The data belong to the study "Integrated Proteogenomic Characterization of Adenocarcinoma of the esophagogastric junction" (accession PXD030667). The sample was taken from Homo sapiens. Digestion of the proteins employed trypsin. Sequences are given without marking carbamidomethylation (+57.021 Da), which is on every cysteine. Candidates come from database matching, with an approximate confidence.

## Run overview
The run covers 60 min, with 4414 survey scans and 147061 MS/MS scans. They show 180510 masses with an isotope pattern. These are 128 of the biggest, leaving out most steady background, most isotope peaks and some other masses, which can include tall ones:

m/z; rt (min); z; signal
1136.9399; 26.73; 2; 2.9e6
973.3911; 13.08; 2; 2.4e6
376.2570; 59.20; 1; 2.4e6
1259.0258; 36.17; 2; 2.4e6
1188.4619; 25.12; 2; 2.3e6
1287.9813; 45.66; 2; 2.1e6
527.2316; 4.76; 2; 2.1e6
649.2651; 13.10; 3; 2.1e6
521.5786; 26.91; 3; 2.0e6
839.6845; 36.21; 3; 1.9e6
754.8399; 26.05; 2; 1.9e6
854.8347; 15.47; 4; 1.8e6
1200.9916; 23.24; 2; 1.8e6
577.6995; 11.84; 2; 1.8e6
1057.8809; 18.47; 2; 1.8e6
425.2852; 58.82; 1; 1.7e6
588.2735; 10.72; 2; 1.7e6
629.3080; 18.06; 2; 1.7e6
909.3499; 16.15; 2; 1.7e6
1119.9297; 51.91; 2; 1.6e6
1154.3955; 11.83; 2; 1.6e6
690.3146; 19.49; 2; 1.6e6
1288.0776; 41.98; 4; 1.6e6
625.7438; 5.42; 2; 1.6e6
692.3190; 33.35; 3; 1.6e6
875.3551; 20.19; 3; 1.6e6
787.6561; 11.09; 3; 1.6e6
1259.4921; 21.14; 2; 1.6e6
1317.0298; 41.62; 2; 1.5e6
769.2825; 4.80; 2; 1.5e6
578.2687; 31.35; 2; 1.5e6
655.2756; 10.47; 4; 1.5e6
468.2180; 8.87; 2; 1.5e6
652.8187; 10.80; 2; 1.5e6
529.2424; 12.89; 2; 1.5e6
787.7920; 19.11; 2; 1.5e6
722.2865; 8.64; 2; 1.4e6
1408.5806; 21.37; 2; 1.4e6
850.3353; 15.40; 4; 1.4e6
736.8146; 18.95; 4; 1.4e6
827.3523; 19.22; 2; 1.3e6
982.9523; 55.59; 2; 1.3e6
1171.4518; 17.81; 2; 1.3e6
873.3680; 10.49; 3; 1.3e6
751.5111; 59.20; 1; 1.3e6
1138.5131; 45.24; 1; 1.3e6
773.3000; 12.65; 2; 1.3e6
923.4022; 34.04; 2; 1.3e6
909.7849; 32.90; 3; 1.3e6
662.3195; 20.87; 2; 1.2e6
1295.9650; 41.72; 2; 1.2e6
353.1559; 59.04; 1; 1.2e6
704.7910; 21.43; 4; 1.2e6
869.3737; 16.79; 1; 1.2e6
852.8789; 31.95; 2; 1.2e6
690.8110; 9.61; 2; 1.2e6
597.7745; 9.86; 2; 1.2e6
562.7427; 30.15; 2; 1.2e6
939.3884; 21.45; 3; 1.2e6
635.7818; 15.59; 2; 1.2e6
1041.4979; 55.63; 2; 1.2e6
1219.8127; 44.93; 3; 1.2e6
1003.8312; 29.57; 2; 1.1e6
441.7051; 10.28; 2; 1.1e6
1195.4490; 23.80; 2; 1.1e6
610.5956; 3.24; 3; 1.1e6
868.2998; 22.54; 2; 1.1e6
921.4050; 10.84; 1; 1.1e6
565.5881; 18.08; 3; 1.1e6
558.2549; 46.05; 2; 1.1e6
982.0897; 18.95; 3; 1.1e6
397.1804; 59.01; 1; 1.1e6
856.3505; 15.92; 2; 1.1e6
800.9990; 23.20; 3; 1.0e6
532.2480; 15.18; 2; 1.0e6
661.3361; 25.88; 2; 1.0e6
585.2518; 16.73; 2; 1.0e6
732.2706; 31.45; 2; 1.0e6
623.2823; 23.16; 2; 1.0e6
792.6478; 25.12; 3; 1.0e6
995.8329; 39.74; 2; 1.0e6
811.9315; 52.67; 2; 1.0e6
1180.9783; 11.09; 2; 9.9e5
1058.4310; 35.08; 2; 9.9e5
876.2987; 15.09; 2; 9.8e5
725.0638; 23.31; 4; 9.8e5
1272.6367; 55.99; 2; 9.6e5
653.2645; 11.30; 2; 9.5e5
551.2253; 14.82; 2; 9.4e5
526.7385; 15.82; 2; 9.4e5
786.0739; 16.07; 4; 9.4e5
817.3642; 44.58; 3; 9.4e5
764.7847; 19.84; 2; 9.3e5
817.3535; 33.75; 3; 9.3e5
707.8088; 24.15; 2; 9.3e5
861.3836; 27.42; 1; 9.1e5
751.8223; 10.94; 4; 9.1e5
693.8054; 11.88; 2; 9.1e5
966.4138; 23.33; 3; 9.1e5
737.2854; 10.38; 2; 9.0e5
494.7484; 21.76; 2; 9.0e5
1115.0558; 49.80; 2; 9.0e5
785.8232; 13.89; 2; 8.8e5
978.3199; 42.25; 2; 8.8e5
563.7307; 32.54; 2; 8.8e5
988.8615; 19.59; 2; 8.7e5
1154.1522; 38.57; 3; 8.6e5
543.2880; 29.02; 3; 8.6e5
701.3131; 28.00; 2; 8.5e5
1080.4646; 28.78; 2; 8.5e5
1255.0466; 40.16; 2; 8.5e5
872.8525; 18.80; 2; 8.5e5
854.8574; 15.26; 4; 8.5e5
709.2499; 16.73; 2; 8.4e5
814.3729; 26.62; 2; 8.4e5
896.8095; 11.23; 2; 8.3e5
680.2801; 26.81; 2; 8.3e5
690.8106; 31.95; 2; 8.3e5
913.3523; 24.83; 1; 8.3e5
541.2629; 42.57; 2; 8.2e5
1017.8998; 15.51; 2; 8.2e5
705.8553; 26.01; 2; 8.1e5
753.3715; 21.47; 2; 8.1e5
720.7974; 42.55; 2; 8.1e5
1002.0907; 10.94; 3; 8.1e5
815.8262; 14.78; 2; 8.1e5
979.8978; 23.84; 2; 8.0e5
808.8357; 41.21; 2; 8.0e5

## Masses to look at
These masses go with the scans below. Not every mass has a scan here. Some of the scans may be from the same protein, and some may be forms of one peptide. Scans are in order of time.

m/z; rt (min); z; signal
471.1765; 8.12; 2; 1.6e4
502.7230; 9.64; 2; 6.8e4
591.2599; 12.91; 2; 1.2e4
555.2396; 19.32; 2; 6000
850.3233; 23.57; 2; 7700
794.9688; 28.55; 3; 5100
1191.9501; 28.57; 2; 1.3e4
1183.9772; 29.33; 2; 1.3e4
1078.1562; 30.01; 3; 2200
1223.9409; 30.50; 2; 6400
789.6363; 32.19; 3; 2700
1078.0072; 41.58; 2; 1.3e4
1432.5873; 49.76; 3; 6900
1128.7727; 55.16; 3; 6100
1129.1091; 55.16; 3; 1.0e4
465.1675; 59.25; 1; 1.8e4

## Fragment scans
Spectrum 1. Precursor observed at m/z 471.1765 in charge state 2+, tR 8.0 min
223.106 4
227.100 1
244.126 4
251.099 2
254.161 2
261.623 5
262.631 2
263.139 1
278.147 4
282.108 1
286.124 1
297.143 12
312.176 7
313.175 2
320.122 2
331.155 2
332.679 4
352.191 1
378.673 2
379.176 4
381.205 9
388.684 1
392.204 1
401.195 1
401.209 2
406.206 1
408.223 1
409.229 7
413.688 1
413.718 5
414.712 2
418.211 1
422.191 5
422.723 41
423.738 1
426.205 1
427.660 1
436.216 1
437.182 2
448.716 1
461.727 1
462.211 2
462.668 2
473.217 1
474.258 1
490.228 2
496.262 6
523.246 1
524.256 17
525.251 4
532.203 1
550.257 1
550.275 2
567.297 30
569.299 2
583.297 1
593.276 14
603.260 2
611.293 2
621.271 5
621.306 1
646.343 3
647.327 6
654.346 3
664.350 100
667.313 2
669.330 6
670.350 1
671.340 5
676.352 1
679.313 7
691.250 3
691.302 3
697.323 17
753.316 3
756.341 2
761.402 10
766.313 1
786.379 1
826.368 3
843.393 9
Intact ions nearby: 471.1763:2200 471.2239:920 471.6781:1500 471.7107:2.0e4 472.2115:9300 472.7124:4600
Proposed sequence: SYS[Phospho]PDHR
How sure: 0.95
From: Elongin-A (ELOA, Q14241)
Annotation:
223.106 → a(2)
251.099 → b(2)
262.631 → y(4)^2
297.143 → y(5)-H3PO4^2
312.176 → y(2)
320.122 → b(3)-H3PO4
378.673 → y(6)-H3PO4^2
422.191 → parent-H3PO4^2
427.660 → y(6)^2
524.256 → y(4)
532.203 → b(5)-H3PO4
593.276 → y(5)-H3PO4
691.250 → y(5)
756.341 → y(6)-H3PO4

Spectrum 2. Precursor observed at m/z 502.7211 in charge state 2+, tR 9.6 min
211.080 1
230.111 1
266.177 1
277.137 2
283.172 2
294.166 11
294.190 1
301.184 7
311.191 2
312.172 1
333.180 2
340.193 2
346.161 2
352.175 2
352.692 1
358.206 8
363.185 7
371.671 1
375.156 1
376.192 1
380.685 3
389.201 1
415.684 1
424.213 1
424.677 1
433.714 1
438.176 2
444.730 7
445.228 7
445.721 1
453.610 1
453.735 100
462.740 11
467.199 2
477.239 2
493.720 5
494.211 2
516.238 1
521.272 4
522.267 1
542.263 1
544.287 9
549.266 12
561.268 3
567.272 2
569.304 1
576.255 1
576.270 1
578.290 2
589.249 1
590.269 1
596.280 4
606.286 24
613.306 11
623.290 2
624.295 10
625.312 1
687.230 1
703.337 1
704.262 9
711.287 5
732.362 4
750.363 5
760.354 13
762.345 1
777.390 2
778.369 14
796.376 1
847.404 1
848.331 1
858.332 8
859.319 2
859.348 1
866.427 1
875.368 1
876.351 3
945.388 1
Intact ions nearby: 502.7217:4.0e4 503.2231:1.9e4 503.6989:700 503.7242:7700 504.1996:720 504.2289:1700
Proposed sequence: RHS[Phospho]WGPGK
How sure: 0.99
From: A-kinase anchor protein 13 (AKAP13, Q12802)
Annotation:
266.177 → a(2)
277.137 → b(2)-NH3
294.166 → b(2)
301.184 → y(3)
340.193 → y(4)-H2O
352.175 → b(6)-H3PO4^2
358.206 → y(4)
363.185 → b(3)-H3PO4
380.685 → b(7)-H3PO4^2
424.677 → y(7)^2
453.735 → parent-H3PO4^2
493.720 → parent-H2O^2
494.211 → parent-NH3^2
544.287 → y(5)
549.266 → b(4)-H3PO4
606.286 → b(5)-H3PO4
613.306 → y(6)-H3PO4
687.230 → b(5)-NH3
703.337 → b(6)-H3PO4
704.262 → b(5)
711.287 → y(6)
750.363 → y(7)-H3PO4
760.354 → b(7)-H3PO4
848.331 → y(7)
858.332 → b(7)

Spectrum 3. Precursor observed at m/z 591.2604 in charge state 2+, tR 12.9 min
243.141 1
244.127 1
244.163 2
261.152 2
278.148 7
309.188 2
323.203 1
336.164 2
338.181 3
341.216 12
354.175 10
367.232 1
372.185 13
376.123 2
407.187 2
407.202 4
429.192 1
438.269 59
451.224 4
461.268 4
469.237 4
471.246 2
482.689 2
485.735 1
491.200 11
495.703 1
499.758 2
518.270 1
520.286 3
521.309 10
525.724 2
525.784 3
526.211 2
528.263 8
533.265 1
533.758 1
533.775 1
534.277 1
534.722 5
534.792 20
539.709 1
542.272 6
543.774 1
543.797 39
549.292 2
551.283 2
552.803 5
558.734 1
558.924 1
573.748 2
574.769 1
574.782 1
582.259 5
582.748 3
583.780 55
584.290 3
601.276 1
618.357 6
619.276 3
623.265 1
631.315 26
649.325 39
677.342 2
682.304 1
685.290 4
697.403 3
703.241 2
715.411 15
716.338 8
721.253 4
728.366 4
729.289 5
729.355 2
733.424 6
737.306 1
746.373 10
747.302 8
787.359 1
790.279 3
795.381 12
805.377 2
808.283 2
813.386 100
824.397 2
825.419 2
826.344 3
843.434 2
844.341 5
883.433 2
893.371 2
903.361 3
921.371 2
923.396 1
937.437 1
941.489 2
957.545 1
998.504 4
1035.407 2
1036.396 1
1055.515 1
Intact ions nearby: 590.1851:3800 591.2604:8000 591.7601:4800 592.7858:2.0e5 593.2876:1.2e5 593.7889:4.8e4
Proposed sequence: LSHS[Phospho]TDSLNK
How sure: 0.90
From: A-kinase anchor protein 13 (AKAP13, Q12802)
Annotation:
244.127 → y(2)-NH3
261.152 → y(2)
338.181 → b(3)
407.202 → b(4)-H3PO4
461.268 → y(4)
482.689 → y(8)-NH3^2
485.735 → y(9)-H3PO4^2
491.200 → y(8)^2
526.211 → y(9)-NH3^2
534.722 → y(9)^2
542.272 → parent-H3PO4^2
582.259 → parent-H2O^2
582.748 → parent-NH3^2
677.342 → y(6)
703.241 → b(6)-H2O
721.253 → b(6)
746.373 → y(7)-H3PO4
790.279 → b(7)-H2O
808.283 → b(7)
844.341 → y(7)
883.433 → y(8)-H3PO4
893.371 → a(8)
903.361 → b(8)-H2O
921.371 → b(8)
937.437 → b(9)-H3PO4
1035.407 → b(9)

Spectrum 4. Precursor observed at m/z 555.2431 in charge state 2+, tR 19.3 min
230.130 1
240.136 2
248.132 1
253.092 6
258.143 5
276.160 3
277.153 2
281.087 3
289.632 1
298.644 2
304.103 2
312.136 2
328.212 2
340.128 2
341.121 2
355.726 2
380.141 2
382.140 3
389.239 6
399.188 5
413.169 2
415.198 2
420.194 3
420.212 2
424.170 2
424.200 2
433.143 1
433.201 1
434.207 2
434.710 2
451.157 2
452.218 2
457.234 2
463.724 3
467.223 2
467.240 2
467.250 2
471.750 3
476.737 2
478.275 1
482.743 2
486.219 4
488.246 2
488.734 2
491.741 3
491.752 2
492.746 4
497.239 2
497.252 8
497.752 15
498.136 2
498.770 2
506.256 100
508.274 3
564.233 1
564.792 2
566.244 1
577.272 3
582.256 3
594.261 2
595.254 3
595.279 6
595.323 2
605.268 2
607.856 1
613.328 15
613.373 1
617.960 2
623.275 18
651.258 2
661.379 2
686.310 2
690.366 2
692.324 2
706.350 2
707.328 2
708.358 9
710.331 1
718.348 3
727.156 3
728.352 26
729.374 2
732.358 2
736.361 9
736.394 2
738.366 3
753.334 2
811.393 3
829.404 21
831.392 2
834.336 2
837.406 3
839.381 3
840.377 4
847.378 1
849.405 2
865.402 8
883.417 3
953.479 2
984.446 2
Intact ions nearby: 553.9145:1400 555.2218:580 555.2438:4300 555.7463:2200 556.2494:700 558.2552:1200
Proposed sequence: T[Phospho]VTTTSYEK
How sure: 0.85
From: Nuclear factor of activated T-cells, cytoplasmic 2 (NFATC2, Q13469)
Annotation:
253.092 → a(2)
258.143 → y(2)-H2O
276.160 → y(2)
281.087 → b(2)
382.140 → b(3)
415.198 → y(7)^2
506.256 → parent-H3PO4^2
710.331 → y(6)-H2O
728.352 → y(6)
736.361 → b(7)-H3PO4
811.393 → y(7)-H2O
829.404 → y(7)
834.336 → b(7)
865.402 → b(8)-H3PO4

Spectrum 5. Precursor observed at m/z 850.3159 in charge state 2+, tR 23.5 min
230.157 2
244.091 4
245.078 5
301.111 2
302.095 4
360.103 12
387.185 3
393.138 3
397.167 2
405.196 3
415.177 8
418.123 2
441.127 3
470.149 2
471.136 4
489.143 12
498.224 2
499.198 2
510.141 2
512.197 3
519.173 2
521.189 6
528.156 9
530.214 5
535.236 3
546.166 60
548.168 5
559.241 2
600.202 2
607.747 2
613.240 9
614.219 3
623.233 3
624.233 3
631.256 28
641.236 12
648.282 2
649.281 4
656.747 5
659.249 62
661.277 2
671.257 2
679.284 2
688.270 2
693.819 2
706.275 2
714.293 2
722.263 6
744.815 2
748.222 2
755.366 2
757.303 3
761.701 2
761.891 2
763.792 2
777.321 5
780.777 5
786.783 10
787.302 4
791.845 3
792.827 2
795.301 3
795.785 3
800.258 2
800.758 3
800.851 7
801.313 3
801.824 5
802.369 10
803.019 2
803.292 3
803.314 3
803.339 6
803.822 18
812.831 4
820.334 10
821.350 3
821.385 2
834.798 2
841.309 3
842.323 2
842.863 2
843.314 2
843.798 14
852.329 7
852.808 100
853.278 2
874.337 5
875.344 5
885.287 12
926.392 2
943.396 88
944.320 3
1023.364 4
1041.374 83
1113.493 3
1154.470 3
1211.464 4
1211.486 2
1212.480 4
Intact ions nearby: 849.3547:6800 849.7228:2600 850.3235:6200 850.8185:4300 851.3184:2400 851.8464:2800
Proposed sequence: DEDEGIPS[Phospho]ENEEEK
How sure: 0.99
From: A-kinase anchor protein 13 (AKAP13, Q12802)
Annotation:
244.091 → int. EN
245.078 → b(2)
302.095 → int. DEG
360.103 → b(3)
387.185 → y(3)-H2O
405.196 → y(3)
471.136 → b(4)-H2O
489.143 → b(4)
521.189 → y(8)^2
528.156 → b(5)-H2O
546.166 → b(5)
631.256 → y(5)-NH3
641.236 → b(6)-H2O
648.282 → y(5)
659.249 → b(6)
679.284 → y(12)-H3PO4^2
777.321 → y(6)
801.313 → parent-H3PO4^2
841.309 → parent-H2O^2
943.396 → y(8)-H3PO4
944.320 → y(7)
1023.364 → y(8)-H2O
1041.374 → y(8)
1113.493 → y(10)-H3PO4
1154.470 → y(9)
1211.486 → y(10)

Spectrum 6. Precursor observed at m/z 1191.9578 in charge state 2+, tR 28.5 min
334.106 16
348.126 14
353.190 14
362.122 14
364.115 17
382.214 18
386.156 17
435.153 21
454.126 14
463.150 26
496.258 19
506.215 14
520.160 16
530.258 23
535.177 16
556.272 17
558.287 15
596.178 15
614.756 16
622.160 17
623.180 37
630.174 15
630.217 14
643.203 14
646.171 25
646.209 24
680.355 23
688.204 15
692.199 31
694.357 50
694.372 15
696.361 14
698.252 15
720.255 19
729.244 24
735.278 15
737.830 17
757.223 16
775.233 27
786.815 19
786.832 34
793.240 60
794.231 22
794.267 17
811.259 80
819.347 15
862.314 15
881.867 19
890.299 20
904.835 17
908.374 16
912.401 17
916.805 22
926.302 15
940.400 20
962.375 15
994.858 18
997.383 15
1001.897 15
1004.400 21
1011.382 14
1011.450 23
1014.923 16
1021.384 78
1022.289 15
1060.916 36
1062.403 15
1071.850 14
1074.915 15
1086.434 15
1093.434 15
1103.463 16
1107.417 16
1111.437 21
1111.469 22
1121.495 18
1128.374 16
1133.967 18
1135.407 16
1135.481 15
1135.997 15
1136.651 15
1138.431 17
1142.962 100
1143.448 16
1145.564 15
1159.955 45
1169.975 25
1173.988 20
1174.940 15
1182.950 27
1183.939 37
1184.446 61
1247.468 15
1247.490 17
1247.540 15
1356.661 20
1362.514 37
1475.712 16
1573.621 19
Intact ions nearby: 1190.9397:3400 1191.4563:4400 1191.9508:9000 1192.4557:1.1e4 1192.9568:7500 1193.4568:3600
Proposed sequence: DM[Oxidation]AECSTPLPEDCS[Phospho]PTHSPR
How sure: 0.98
From: A-kinase anchor protein 13 (AKAP13, Q12802)
Annotation:
334.106 → b(3)
435.153 → a(4)
463.150 → b(4)
496.258 → y(4)
623.180 → b(5)
646.209 → b(6)-CH4SO
692.199 → b(6)-H2O
694.357 → y(6)
737.830 → y(13)-H3PO4^2
786.832 → y(13)^2
793.240 → b(7)-H2O
811.259 → b(7)
890.299 → b(8)-H2O
1021.384 → b(9)
1060.916 → y(18)^2
1142.962 → parent-H3PO4^2
1159.955 → parent-CH4SO^2
1182.950 → parent-H2O^2
1247.468 → y(10)-H2O
1247.490 → b(11)
1362.514 → b(12)

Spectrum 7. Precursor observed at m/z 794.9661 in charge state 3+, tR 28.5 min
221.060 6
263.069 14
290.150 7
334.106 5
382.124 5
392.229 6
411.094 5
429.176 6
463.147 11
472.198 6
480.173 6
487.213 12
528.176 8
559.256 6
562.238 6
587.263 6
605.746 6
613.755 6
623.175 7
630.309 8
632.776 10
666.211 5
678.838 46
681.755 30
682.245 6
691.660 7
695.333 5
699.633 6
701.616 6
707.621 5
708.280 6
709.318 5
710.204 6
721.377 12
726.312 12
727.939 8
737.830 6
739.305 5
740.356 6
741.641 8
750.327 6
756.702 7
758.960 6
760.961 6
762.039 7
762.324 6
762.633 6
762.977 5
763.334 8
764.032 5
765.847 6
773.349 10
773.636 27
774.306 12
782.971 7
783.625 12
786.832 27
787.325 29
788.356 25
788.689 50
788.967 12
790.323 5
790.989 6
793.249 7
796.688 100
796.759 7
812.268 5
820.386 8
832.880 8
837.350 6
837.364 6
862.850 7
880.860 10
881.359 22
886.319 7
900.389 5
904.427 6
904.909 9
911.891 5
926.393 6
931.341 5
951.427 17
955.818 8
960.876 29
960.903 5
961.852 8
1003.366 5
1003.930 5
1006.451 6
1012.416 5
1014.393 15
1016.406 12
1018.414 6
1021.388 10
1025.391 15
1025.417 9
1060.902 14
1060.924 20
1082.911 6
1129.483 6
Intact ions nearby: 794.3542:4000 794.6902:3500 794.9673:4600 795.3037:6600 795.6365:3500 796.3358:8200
The same neutral mass as scan 6, in a different charge state and at about the same time. A modification may sit on another residue here, which would move the fragments between the two sites. Shared peaks include scan 6's b(3), b(4), b(5), b(9), y(13)^2 and y(18)^2.
Proposed sequence: DM[Oxidation]AECSTPLPEDCSPTHS[Phospho]PR
How sure: 0.55
Other contenders: DM[Oxidation]AECSTPLPEDCS[Phospho]PTHSPR 0.20; DM[Oxidation]AECSTPLPEDCSPT[Phospho]HSPR 0.10
Same sequence; the site is what is uncertain.
From: A-kinase anchor protein 13 (AKAP13, Q12802)
Annotation for the first candidate:
263.069 → b(2)
290.150 → y(5)-H3PO4^2
334.106 → b(3)
463.147 → b(4)
623.175 → b(5)
632.776 → y(11)-H3PO4^2
681.755 → y(11)^2
710.204 → b(6)
737.830 → y(13)-H3PO4^2
773.636 → parent-CH4SO^3
786.832 → y(13)^2
788.356 → y(14)-H3PO4^2
788.967 → parent-H2O^3
793.249 → b(7)-H2O
837.350 → y(14)^2
880.860 → y(15)^2
881.359 → y(15)^2 M+1
911.891 → y(16)-H3PO4^2
960.876 → y(16)^2
1003.366 → y(8)-H2O
1016.406 → y(17)-H2O^2
1021.388 → b(9)
1025.417 → y(17)^2
1060.924 → y(18)^2

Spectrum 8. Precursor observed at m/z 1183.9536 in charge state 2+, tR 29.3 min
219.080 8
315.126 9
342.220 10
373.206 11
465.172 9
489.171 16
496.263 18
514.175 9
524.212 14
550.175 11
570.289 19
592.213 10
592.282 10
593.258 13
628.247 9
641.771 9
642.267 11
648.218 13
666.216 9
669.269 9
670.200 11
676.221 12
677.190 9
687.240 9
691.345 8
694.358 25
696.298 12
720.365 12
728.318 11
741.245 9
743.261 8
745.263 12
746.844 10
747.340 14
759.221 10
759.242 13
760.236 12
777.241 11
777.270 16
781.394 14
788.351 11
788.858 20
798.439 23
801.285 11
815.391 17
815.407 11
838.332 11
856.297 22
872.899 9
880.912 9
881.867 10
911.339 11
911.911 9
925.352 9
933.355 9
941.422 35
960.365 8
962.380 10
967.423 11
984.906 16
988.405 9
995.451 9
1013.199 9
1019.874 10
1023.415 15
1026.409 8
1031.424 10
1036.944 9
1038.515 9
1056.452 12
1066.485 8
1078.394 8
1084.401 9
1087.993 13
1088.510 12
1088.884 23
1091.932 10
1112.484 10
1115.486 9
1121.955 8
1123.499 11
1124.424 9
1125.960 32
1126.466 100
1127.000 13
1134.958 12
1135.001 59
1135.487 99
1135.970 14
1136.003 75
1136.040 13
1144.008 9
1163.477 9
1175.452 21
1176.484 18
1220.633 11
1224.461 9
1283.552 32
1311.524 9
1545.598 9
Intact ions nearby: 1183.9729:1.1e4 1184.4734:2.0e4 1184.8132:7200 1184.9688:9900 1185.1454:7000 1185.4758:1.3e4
Proposed sequence: DMAECST[Phospho]PLPEDCSPTHSPR
How sure: 0.80
Other contenders: DMAECS[Phospho]TPLPEDCSPTHSPR 0.15
Same sequence; the site is what is uncertain.
From: A-kinase anchor protein 13 (AKAP13, Q12802)
Annotation for the first candidate:
219.080 → a(2)
496.263 → y(4)
593.258 → y(10)^2
641.771 → y(11)^2
642.267 → y(11)^2 M+1
694.358 → y(6)
746.844 → y(13)^2
747.340 → y(13)^2 M+1
777.241 → b(7)-H3PO4
781.394 → y(7)
788.351 → y(14)-H3PO4^2
788.858 → y(14)-H3PO4^2 M+1
911.911 → y(16)-H3PO4^2
941.422 → y(8)
1056.452 → y(9)
1134.958 → parent-H3PO4^2
1175.452 → parent-NH3^2

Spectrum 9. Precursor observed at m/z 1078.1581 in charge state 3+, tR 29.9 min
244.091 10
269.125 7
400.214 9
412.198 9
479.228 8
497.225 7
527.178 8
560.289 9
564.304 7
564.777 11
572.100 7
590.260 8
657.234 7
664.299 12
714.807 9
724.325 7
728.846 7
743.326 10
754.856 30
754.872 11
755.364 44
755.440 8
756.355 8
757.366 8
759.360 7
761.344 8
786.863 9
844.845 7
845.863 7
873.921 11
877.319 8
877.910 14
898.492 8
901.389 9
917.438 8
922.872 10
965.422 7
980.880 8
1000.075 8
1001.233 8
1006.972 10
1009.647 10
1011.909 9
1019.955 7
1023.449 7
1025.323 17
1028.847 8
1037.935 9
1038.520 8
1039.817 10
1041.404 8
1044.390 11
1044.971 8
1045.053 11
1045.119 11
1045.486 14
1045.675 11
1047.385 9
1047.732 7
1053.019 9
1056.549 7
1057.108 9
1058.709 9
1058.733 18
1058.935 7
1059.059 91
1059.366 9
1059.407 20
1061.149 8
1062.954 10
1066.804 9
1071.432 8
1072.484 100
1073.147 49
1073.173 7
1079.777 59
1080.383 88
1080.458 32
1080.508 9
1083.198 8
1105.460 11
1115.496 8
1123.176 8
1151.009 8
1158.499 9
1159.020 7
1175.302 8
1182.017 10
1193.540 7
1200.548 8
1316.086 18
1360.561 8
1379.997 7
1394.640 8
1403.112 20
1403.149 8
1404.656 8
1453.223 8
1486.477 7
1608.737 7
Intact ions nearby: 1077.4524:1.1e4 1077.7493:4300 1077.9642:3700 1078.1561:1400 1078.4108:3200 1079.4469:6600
Proposed sequence: ENALSSGTLQEEQRT[Phospho]PPPGQDTQQFHEK
How sure: 0.45
Other contenders: ENALSSGT[Phospho]LQEEQRTPPPGQDTQQFHEK 0.05
Same sequence; the site is what is uncertain.
From: A-kinase anchor protein 13 (AKAP13, Q12802), if the peptide is right
Annotation for the first candidate:
244.091 → b(2)
497.225 → b(5)-H2O
743.326 → b(8)-NH3
754.856 → y(13)^2
755.364 → y(13)^2 M+1
917.438 → y(7)
1045.486 → parent-H3PO4^3
1072.484 → parent-NH3^3
1158.499 → b(21)^2
1316.086 → y(22)^2
1394.640 → y(12)-NH3
1403.112 → y(24)^2

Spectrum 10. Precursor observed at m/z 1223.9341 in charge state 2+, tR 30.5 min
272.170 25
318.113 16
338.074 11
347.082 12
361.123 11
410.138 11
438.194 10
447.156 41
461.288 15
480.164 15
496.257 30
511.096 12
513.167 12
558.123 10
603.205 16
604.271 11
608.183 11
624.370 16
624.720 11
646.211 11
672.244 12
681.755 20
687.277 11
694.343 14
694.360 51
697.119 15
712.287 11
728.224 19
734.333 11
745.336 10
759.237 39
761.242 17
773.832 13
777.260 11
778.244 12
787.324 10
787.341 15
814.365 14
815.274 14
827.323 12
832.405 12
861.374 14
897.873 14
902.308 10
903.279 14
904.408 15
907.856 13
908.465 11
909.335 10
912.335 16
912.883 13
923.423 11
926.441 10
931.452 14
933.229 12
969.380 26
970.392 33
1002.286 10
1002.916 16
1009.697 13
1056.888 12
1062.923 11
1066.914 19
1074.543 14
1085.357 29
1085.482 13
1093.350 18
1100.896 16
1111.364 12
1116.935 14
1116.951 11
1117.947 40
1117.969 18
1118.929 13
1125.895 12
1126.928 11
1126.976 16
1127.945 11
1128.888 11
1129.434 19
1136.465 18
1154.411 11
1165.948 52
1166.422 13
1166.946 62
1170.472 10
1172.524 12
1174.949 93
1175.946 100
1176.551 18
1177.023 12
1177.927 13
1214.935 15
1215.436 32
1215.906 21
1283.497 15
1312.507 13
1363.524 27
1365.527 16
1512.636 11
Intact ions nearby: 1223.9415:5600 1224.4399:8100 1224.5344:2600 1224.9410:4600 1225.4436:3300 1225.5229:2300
Compared with scan 6, this peptide measures about 63.95 Da heavier. Shared peaks include scan 6's y(4) and y(6). Moved by the same mass: scan 6's b(9) to 1085.357.
Proposed sequence: DMAECS[Phospho]TPLPEDCS[Phospho]PTHSPR
How sure: 0.60
Other contenders: DMAECST[Phospho]PLPEDCS[Phospho]PTHSPR 0.40
Same sequence; the site is what is uncertain.
From: A-kinase anchor protein 13 (AKAP13, Q12802)
Annotation for the first candidate:
272.170 → y(2)
318.113 → b(3)
447.156 → b(4)
496.257 → y(4)
558.123 → int. ECS[Phospho]T
624.720 → y(10)-NH3^2
681.755 → y(11)^2
694.360 → y(6)
777.260 → b(7)-H3PO4
861.374 → y(7)
912.335 → y(15)-NH3^2
923.423 → y(8)-H3PO4
1056.888 → y(17)-NH3^2
1085.357 → b(9)
1100.896 → y(18)^2
1166.422 → y(19)^2
1174.949 → parent-H3PO4^2
1214.935 → parent-H2O^2
1215.436 → parent-NH3^2

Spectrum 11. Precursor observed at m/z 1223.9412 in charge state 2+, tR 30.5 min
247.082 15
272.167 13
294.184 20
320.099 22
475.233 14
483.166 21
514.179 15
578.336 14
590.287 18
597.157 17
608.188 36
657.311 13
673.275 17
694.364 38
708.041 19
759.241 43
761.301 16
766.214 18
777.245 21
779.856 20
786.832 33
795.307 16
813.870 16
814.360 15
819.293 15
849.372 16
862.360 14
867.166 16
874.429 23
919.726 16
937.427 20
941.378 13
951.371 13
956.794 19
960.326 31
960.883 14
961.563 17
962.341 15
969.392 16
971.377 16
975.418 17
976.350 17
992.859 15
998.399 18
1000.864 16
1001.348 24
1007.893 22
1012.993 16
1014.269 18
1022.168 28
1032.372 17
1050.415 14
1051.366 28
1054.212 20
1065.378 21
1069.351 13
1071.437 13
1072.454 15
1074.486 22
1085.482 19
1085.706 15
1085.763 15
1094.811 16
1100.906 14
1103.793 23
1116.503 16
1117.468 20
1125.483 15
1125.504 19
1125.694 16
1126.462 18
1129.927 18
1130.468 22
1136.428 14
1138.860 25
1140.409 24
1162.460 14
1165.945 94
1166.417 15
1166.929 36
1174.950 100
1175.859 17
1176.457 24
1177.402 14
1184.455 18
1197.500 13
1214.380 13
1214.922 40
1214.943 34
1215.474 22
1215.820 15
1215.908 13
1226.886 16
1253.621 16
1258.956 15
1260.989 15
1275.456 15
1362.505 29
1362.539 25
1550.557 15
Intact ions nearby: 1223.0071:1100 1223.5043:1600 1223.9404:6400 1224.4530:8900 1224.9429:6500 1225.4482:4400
Proposed sequence: DMAECST[Phospho]PLPEDCS[Phospho]PTHSPR
How sure: 0.50
Other contenders: DMAECS[Phospho]TPLPEDCS[Phospho]PTHSPR 0.40
Same sequence; the site is what is uncertain.
From: A-kinase anchor protein 13 (AKAP13, Q12802)
Annotation for the first candidate:
272.167 → y(2)
694.364 → y(6)
777.245 → b(7)-H3PO4
786.832 → y(13)^2
1000.864 → y(16)^2
1065.378 → y(17)^2
1100.906 → y(18)^2
1136.428 → y(9)
1166.417 → y(19)^2
1166.929 → y(19)^2 M+1
1174.950 → parent-H3PO4^2
1214.943 → parent-H2O^2
1362.505 → y(11)

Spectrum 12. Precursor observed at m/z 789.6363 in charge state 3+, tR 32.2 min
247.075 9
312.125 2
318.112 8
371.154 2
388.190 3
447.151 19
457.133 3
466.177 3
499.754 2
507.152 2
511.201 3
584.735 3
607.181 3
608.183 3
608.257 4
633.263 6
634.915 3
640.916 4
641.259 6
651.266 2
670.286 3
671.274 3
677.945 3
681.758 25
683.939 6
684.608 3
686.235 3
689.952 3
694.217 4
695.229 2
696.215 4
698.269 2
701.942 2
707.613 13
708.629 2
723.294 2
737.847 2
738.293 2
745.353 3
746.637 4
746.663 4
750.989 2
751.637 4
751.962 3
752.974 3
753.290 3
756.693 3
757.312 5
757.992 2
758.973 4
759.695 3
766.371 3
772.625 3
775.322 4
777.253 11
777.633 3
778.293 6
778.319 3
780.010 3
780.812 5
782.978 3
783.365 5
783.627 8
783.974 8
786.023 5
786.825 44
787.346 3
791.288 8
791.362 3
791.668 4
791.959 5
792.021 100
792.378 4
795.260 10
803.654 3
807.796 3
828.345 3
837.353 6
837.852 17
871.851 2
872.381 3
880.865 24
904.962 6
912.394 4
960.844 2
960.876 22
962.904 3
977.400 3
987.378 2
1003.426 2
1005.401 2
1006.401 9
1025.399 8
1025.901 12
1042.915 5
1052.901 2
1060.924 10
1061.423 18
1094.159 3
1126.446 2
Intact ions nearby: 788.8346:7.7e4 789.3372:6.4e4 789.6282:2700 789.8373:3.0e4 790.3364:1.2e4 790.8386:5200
Against scan 6, the neutral mass is about 16.01 Da lighter. Recurring here: that scan's y(13)^2 and y(18)^2. Moved by the same mass: scan 6's b(5) to 607.181, b(7) to 795.260.
Proposed sequence: DMAECSTPLPEDCSPTHS[Phospho]PR
How sure: 0.65
Other contenders: DMAECSTPLPEDCS[Phospho]PTHSPR 0.25; DMAECSTPLPEDCSPT[Phospho]HSPR 0.10
Same sequence; the site is what is uncertain.
From: A-kinase anchor protein 13 (AKAP13, Q12802)
Annotation for the first candidate:
247.075 → b(2)
318.112 → b(3)
447.151 → b(4)
511.201 → y(8)^2
607.181 → b(5)
681.758 → y(11)^2
683.939 → y(17)^3
694.217 → b(6)
707.613 → y(18)^3
737.847 → y(13)-H3PO4^2
738.293 → y(12)^2
757.312 → y(6)-NH3
777.253 → b(7)-H2O
778.319 → y(13)-NH3^2
783.627 → parent-H2O^3
783.974 → parent-NH3^3
786.825 → y(13)^2
795.260 → b(7)
828.345 → y(14)-H2O^2
837.353 → y(14)^2
871.851 → y(15)-H2O^2
880.865 → y(15)^2
960.876 → y(16)^2
977.400 → a(9)
987.378 → b(9)-H2O
1005.401 → b(9)
1025.399 → y(17)^2
1025.901 → y(17)^2 M+1
1060.924 → y(18)^2
1061.423 → y(18)^2 M+1
1126.446 → y(19)^2

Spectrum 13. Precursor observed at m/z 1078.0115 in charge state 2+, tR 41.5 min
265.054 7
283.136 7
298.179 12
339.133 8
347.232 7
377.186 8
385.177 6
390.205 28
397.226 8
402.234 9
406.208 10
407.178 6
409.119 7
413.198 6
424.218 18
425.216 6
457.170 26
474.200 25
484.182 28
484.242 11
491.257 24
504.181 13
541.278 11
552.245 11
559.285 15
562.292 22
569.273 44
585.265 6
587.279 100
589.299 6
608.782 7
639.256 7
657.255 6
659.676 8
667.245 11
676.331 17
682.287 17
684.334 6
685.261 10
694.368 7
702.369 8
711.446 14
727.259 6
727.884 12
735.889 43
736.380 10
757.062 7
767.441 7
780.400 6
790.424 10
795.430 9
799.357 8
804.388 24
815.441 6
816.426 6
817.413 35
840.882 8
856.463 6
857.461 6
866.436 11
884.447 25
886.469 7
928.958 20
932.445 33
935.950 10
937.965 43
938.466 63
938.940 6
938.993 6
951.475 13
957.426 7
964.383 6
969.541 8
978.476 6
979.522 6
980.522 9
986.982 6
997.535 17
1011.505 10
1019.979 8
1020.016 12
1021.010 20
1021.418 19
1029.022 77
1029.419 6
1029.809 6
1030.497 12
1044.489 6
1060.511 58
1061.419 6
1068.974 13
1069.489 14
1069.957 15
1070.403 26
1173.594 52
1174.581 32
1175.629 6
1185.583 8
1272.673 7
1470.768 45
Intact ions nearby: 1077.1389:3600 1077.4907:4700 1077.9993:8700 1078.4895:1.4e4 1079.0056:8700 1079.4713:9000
Proposed sequence: LS[Phospho]PGSYPTVIQQQNATSQR
How sure: 0.95
From: Nuclear factor of activated T-cells, cytoplasmic 2 (NFATC2, Q13469)
Annotation:
390.205 → y(3)
424.218 → b(5)-H3PO4
491.257 → y(4)
504.181 → b(5)-H2O
562.292 → y(5)
587.279 → b(6)-H3PO4
667.245 → b(6)-H2O
676.331 → y(6)
684.334 → b(7)-H3PO4
685.261 → b(6)
735.889 → y(13)^2
804.388 → y(7)
817.413 → y(14)^2
884.447 → b(9)-H3PO4
928.958 → y(17)-H2O^2
932.445 → y(8)
937.965 → y(17)^2
938.466 → y(17)^2 M+1
997.535 → b(10)-H3PO4
1029.022 → parent-H3PO4^2
1060.511 → y(9)
1069.489 → parent-NH3^2
1173.594 → y(10)
1272.673 → y(11)
1470.768 → y(13)

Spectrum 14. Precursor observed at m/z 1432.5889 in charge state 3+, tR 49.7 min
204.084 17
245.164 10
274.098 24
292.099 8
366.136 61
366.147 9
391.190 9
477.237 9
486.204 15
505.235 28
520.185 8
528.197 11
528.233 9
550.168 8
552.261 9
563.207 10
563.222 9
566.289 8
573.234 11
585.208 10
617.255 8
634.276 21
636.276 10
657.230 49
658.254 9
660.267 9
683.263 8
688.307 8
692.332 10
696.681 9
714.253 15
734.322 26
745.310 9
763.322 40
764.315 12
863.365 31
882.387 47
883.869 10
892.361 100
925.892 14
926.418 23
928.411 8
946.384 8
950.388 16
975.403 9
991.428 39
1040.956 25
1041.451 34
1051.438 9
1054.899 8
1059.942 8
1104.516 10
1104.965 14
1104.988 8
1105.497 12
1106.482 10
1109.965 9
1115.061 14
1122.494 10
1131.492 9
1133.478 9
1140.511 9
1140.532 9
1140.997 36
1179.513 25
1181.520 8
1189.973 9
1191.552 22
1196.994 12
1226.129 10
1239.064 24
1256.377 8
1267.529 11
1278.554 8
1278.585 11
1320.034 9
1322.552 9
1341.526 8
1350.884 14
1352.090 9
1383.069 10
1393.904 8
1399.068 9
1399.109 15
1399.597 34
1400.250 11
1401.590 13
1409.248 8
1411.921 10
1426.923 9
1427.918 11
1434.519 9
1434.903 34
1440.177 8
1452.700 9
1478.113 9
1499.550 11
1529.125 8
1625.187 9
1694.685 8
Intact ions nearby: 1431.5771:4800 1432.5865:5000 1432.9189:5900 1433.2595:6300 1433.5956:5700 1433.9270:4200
Proposed sequence: LSSSEETESTQCCPGS[Phospho]PVAQTESPCDLSSIVEEENTDR
How sure: 0.75
Other contenders: LSSSEETESTQCCPGSPVAQTES[Phospho]PCDLSSIVEEENTDR 0.15; LSSSEETESTQCCPGSPVAQT[Phospho]ESPCDLSSIVEEENTDR 0.10
Same sequence; the site is what is uncertain.
From: A-kinase anchor protein 13 (AKAP13, Q12802)
Annotation for the first candidate:
391.190 → y(3)
486.204 → int. PCDL
505.235 → y(4)
573.234 → int. PCDLS
617.255 → y(5)-NH3
634.276 → y(5)
660.267 → int. PCDLSS
734.322 → b(7)
745.310 → y(6)-H2O
763.322 → y(6)
863.365 → b(8)
882.387 → y(15)^2
892.361 → y(7)
925.892 → y(16)^2
950.388 → b(9)
991.428 → y(8)
1040.956 → y(18)^2
1041.451 → y(18)^2 M+1
1051.438 → b(10)
1104.516 → y(9)
1104.988 → y(19)^2
1105.497 → y(19)^2 M+1
1131.492 → y(20)-H2O^2
1140.511 → y(20)^2
1179.513 → b(11)
1181.520 → y(21)-NH3^2
1191.552 → y(10)
1278.585 → y(11)
1399.109 → y(25)^2
1426.923 → parent-NH3^3
1499.550 → b(13)

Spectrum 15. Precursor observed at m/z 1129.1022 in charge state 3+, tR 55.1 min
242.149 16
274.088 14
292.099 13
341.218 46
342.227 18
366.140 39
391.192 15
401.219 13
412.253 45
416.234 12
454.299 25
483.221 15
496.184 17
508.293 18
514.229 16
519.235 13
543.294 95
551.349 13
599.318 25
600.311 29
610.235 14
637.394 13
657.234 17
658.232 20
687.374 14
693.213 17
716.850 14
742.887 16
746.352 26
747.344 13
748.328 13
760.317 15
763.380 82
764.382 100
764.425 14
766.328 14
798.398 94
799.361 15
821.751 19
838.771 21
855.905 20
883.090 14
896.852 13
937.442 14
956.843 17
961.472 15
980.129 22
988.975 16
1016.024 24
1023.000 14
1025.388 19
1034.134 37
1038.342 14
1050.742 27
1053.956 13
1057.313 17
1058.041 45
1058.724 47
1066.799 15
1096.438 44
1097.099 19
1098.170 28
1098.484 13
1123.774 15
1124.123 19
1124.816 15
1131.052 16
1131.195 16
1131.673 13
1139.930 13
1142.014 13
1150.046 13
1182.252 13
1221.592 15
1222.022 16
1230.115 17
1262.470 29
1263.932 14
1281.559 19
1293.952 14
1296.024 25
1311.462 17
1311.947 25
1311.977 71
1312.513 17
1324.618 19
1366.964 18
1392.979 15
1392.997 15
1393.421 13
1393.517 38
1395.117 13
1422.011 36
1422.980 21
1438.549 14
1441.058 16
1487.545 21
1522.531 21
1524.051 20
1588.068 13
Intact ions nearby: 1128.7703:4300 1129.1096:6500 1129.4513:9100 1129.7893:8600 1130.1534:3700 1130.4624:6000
Proposed sequence: VLQAMGYPTGFDADIECMSSDEKS[Phospho]DNES[Phospho]K as its M+1 isotope
How sure: 0.35
Other contenders: VLQAMGYPTGFDADIECMS[Phospho]SDEKSDNES[Phospho]K as its M+1 isotope 0.10; VLQAMGYPTGFDADIECMSS[Phospho]DEKSDNES[Phospho]K as its M+1 isotope 0.10; VLQAMGYPTGFDADIECMS[Phospho]SDEKS[Phospho]DNESK as its M+1 isotope 0.05
Same sequence; the site is what is uncertain.
From: Spermatid perinuclear RNA-binding protein (STRBP, Q96SI9), if the peptide is right
Annotation for the first candidate:
341.218 → b(3)
412.253 → b(4)
543.294 → b(5)
600.311 → b(6)
746.352 → b(7)-NH3
763.380 → b(7)
764.382 → b(7) M+1
838.771 → y(13)^2
961.472 → b(9)
1262.470 → y(22)-H3PO4^2
1311.462 → y(22)^2
1392.997 → y(23)^2
1522.531 → y(26)^2

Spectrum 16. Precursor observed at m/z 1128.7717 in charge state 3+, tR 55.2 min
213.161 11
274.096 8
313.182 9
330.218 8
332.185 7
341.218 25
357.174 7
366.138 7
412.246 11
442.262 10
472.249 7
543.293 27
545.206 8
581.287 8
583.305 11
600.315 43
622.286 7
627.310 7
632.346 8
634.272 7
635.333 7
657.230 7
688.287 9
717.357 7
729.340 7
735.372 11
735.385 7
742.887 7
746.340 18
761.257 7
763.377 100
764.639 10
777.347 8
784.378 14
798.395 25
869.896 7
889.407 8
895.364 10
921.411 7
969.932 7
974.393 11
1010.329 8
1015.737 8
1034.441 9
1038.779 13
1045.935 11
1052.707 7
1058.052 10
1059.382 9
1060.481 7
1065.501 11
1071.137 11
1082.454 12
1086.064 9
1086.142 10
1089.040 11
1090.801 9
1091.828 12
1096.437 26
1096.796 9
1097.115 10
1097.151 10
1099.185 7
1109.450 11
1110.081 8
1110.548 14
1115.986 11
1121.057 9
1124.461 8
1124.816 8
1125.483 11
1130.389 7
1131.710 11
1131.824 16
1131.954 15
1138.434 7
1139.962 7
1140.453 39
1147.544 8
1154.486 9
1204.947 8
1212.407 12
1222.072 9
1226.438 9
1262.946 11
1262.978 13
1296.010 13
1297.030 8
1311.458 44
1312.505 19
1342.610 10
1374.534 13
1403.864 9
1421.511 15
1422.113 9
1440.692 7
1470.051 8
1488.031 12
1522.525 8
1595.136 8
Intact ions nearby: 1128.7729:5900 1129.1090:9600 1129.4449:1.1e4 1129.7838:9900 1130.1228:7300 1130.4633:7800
Proposed sequence: VLQAMGYPTGFDADIECMSSDEKS[Phospho]DNES[Phospho]K
How sure: 0.45
Other contenders: VLQAMGYPTGFDADIECMSS[Phospho]DEKSDNES[Phospho]K 0.10; VLQAMGYPTGFDADIECMS[Phospho]SDEKSDNES[Phospho]K 0.10; VLQAMGYPTGFDADIECMSS[Phospho]DEKS[Phospho]DNESK 0.05
Same sequence; the site is what is uncertain.
From: Spermatid perinuclear RNA-binding protein (STRBP, Q96SI9), if the peptide is right
Annotation for the first candidate:
213.161 → b(2)
341.218 → b(3)
543.293 → b(5)
600.315 → b(6)
735.385 → a(7)
746.340 → b(7)-NH3
763.377 → b(7)
1058.052 → y(27)^3
1147.544 → b(11)-H2O
1212.407 → y(20)^2
1262.946 → y(21)^2
1311.458 → y(22)^2
1421.511 → y(24)^2
1522.525 → y(26)^2

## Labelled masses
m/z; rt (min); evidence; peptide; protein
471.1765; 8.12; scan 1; SYS[Phospho]PDHR; ELOA
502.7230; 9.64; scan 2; RHS[Phospho]WGPGK; AKAP13
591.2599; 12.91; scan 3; LSHS[Phospho]TDSLNK; AKAP13
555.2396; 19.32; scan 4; T[Phospho]VTTTSYEK; NFATC2
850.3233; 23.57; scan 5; DEDEGIPS[Phospho]ENEEEK; AKAP13
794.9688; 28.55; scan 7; DM[Oxidation]AECSTPLPEDCSPTHS[Phospho]PR (site uncertain); AKAP13
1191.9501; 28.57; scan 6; DM[Oxidation]AECSTPLPEDCS[Phospho]PTHSPR; AKAP13
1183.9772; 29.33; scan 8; DMAECST[Phospho]PLPEDCSPTHSPR (site uncertain); AKAP13
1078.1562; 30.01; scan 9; ENALSSGTLQEEQRT[Phospho]PPPGQDTQQFHEK (only a guess); AKAP13, if the peptide is right
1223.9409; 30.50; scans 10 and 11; DMAECS[Phospho]TPLPEDCS[Phospho]PTHSPR (site uncertain); AKAP13
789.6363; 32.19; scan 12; DMAECSTPLPEDCSPTHS[Phospho]PR (site uncertain); AKAP13
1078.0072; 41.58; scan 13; LS[Phospho]PGSYPTVIQQQNATSQR; NFATC2
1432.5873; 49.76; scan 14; LSSSEETESTQCCPGS[Phospho]PVAQTESPCDLSSIVEEENTDR (site uncertain); AKAP13
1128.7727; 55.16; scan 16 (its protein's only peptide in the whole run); VLQAMGYPTGFDADIECMSSDEKS[Phospho]DNES[Phospho]K (only a guess); STRBP, if the peptide is right (rests on one peptide)
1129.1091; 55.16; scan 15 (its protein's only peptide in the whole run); VLQAMGYPTGFDADIECMSSDEKS[Phospho]DNES[Phospho]K as its M+1 isotope (only a guess); STRBP, if the peptide is right (rests on one peptide)
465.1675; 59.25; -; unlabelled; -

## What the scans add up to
- Scans 2, 3, 5, 6, 7, 8, 10, 11, 12 and 14: 5 peptides of A-kinase anchor protein 13 (AKAP13, Q12802). These scans cover residues 330-367, 1563-1570, 1926-1935, 2338-2351 and 2385-2404 of its 2813 residues. Scan 9 may belong here too.
- Scans 4 and 13: 2 peptides of Nuclear factor of activated T-cells, cytoplasmic 2 (NFATC2, Q13469). These scans cover residues 483-491 and 855-873 of its 925 residues.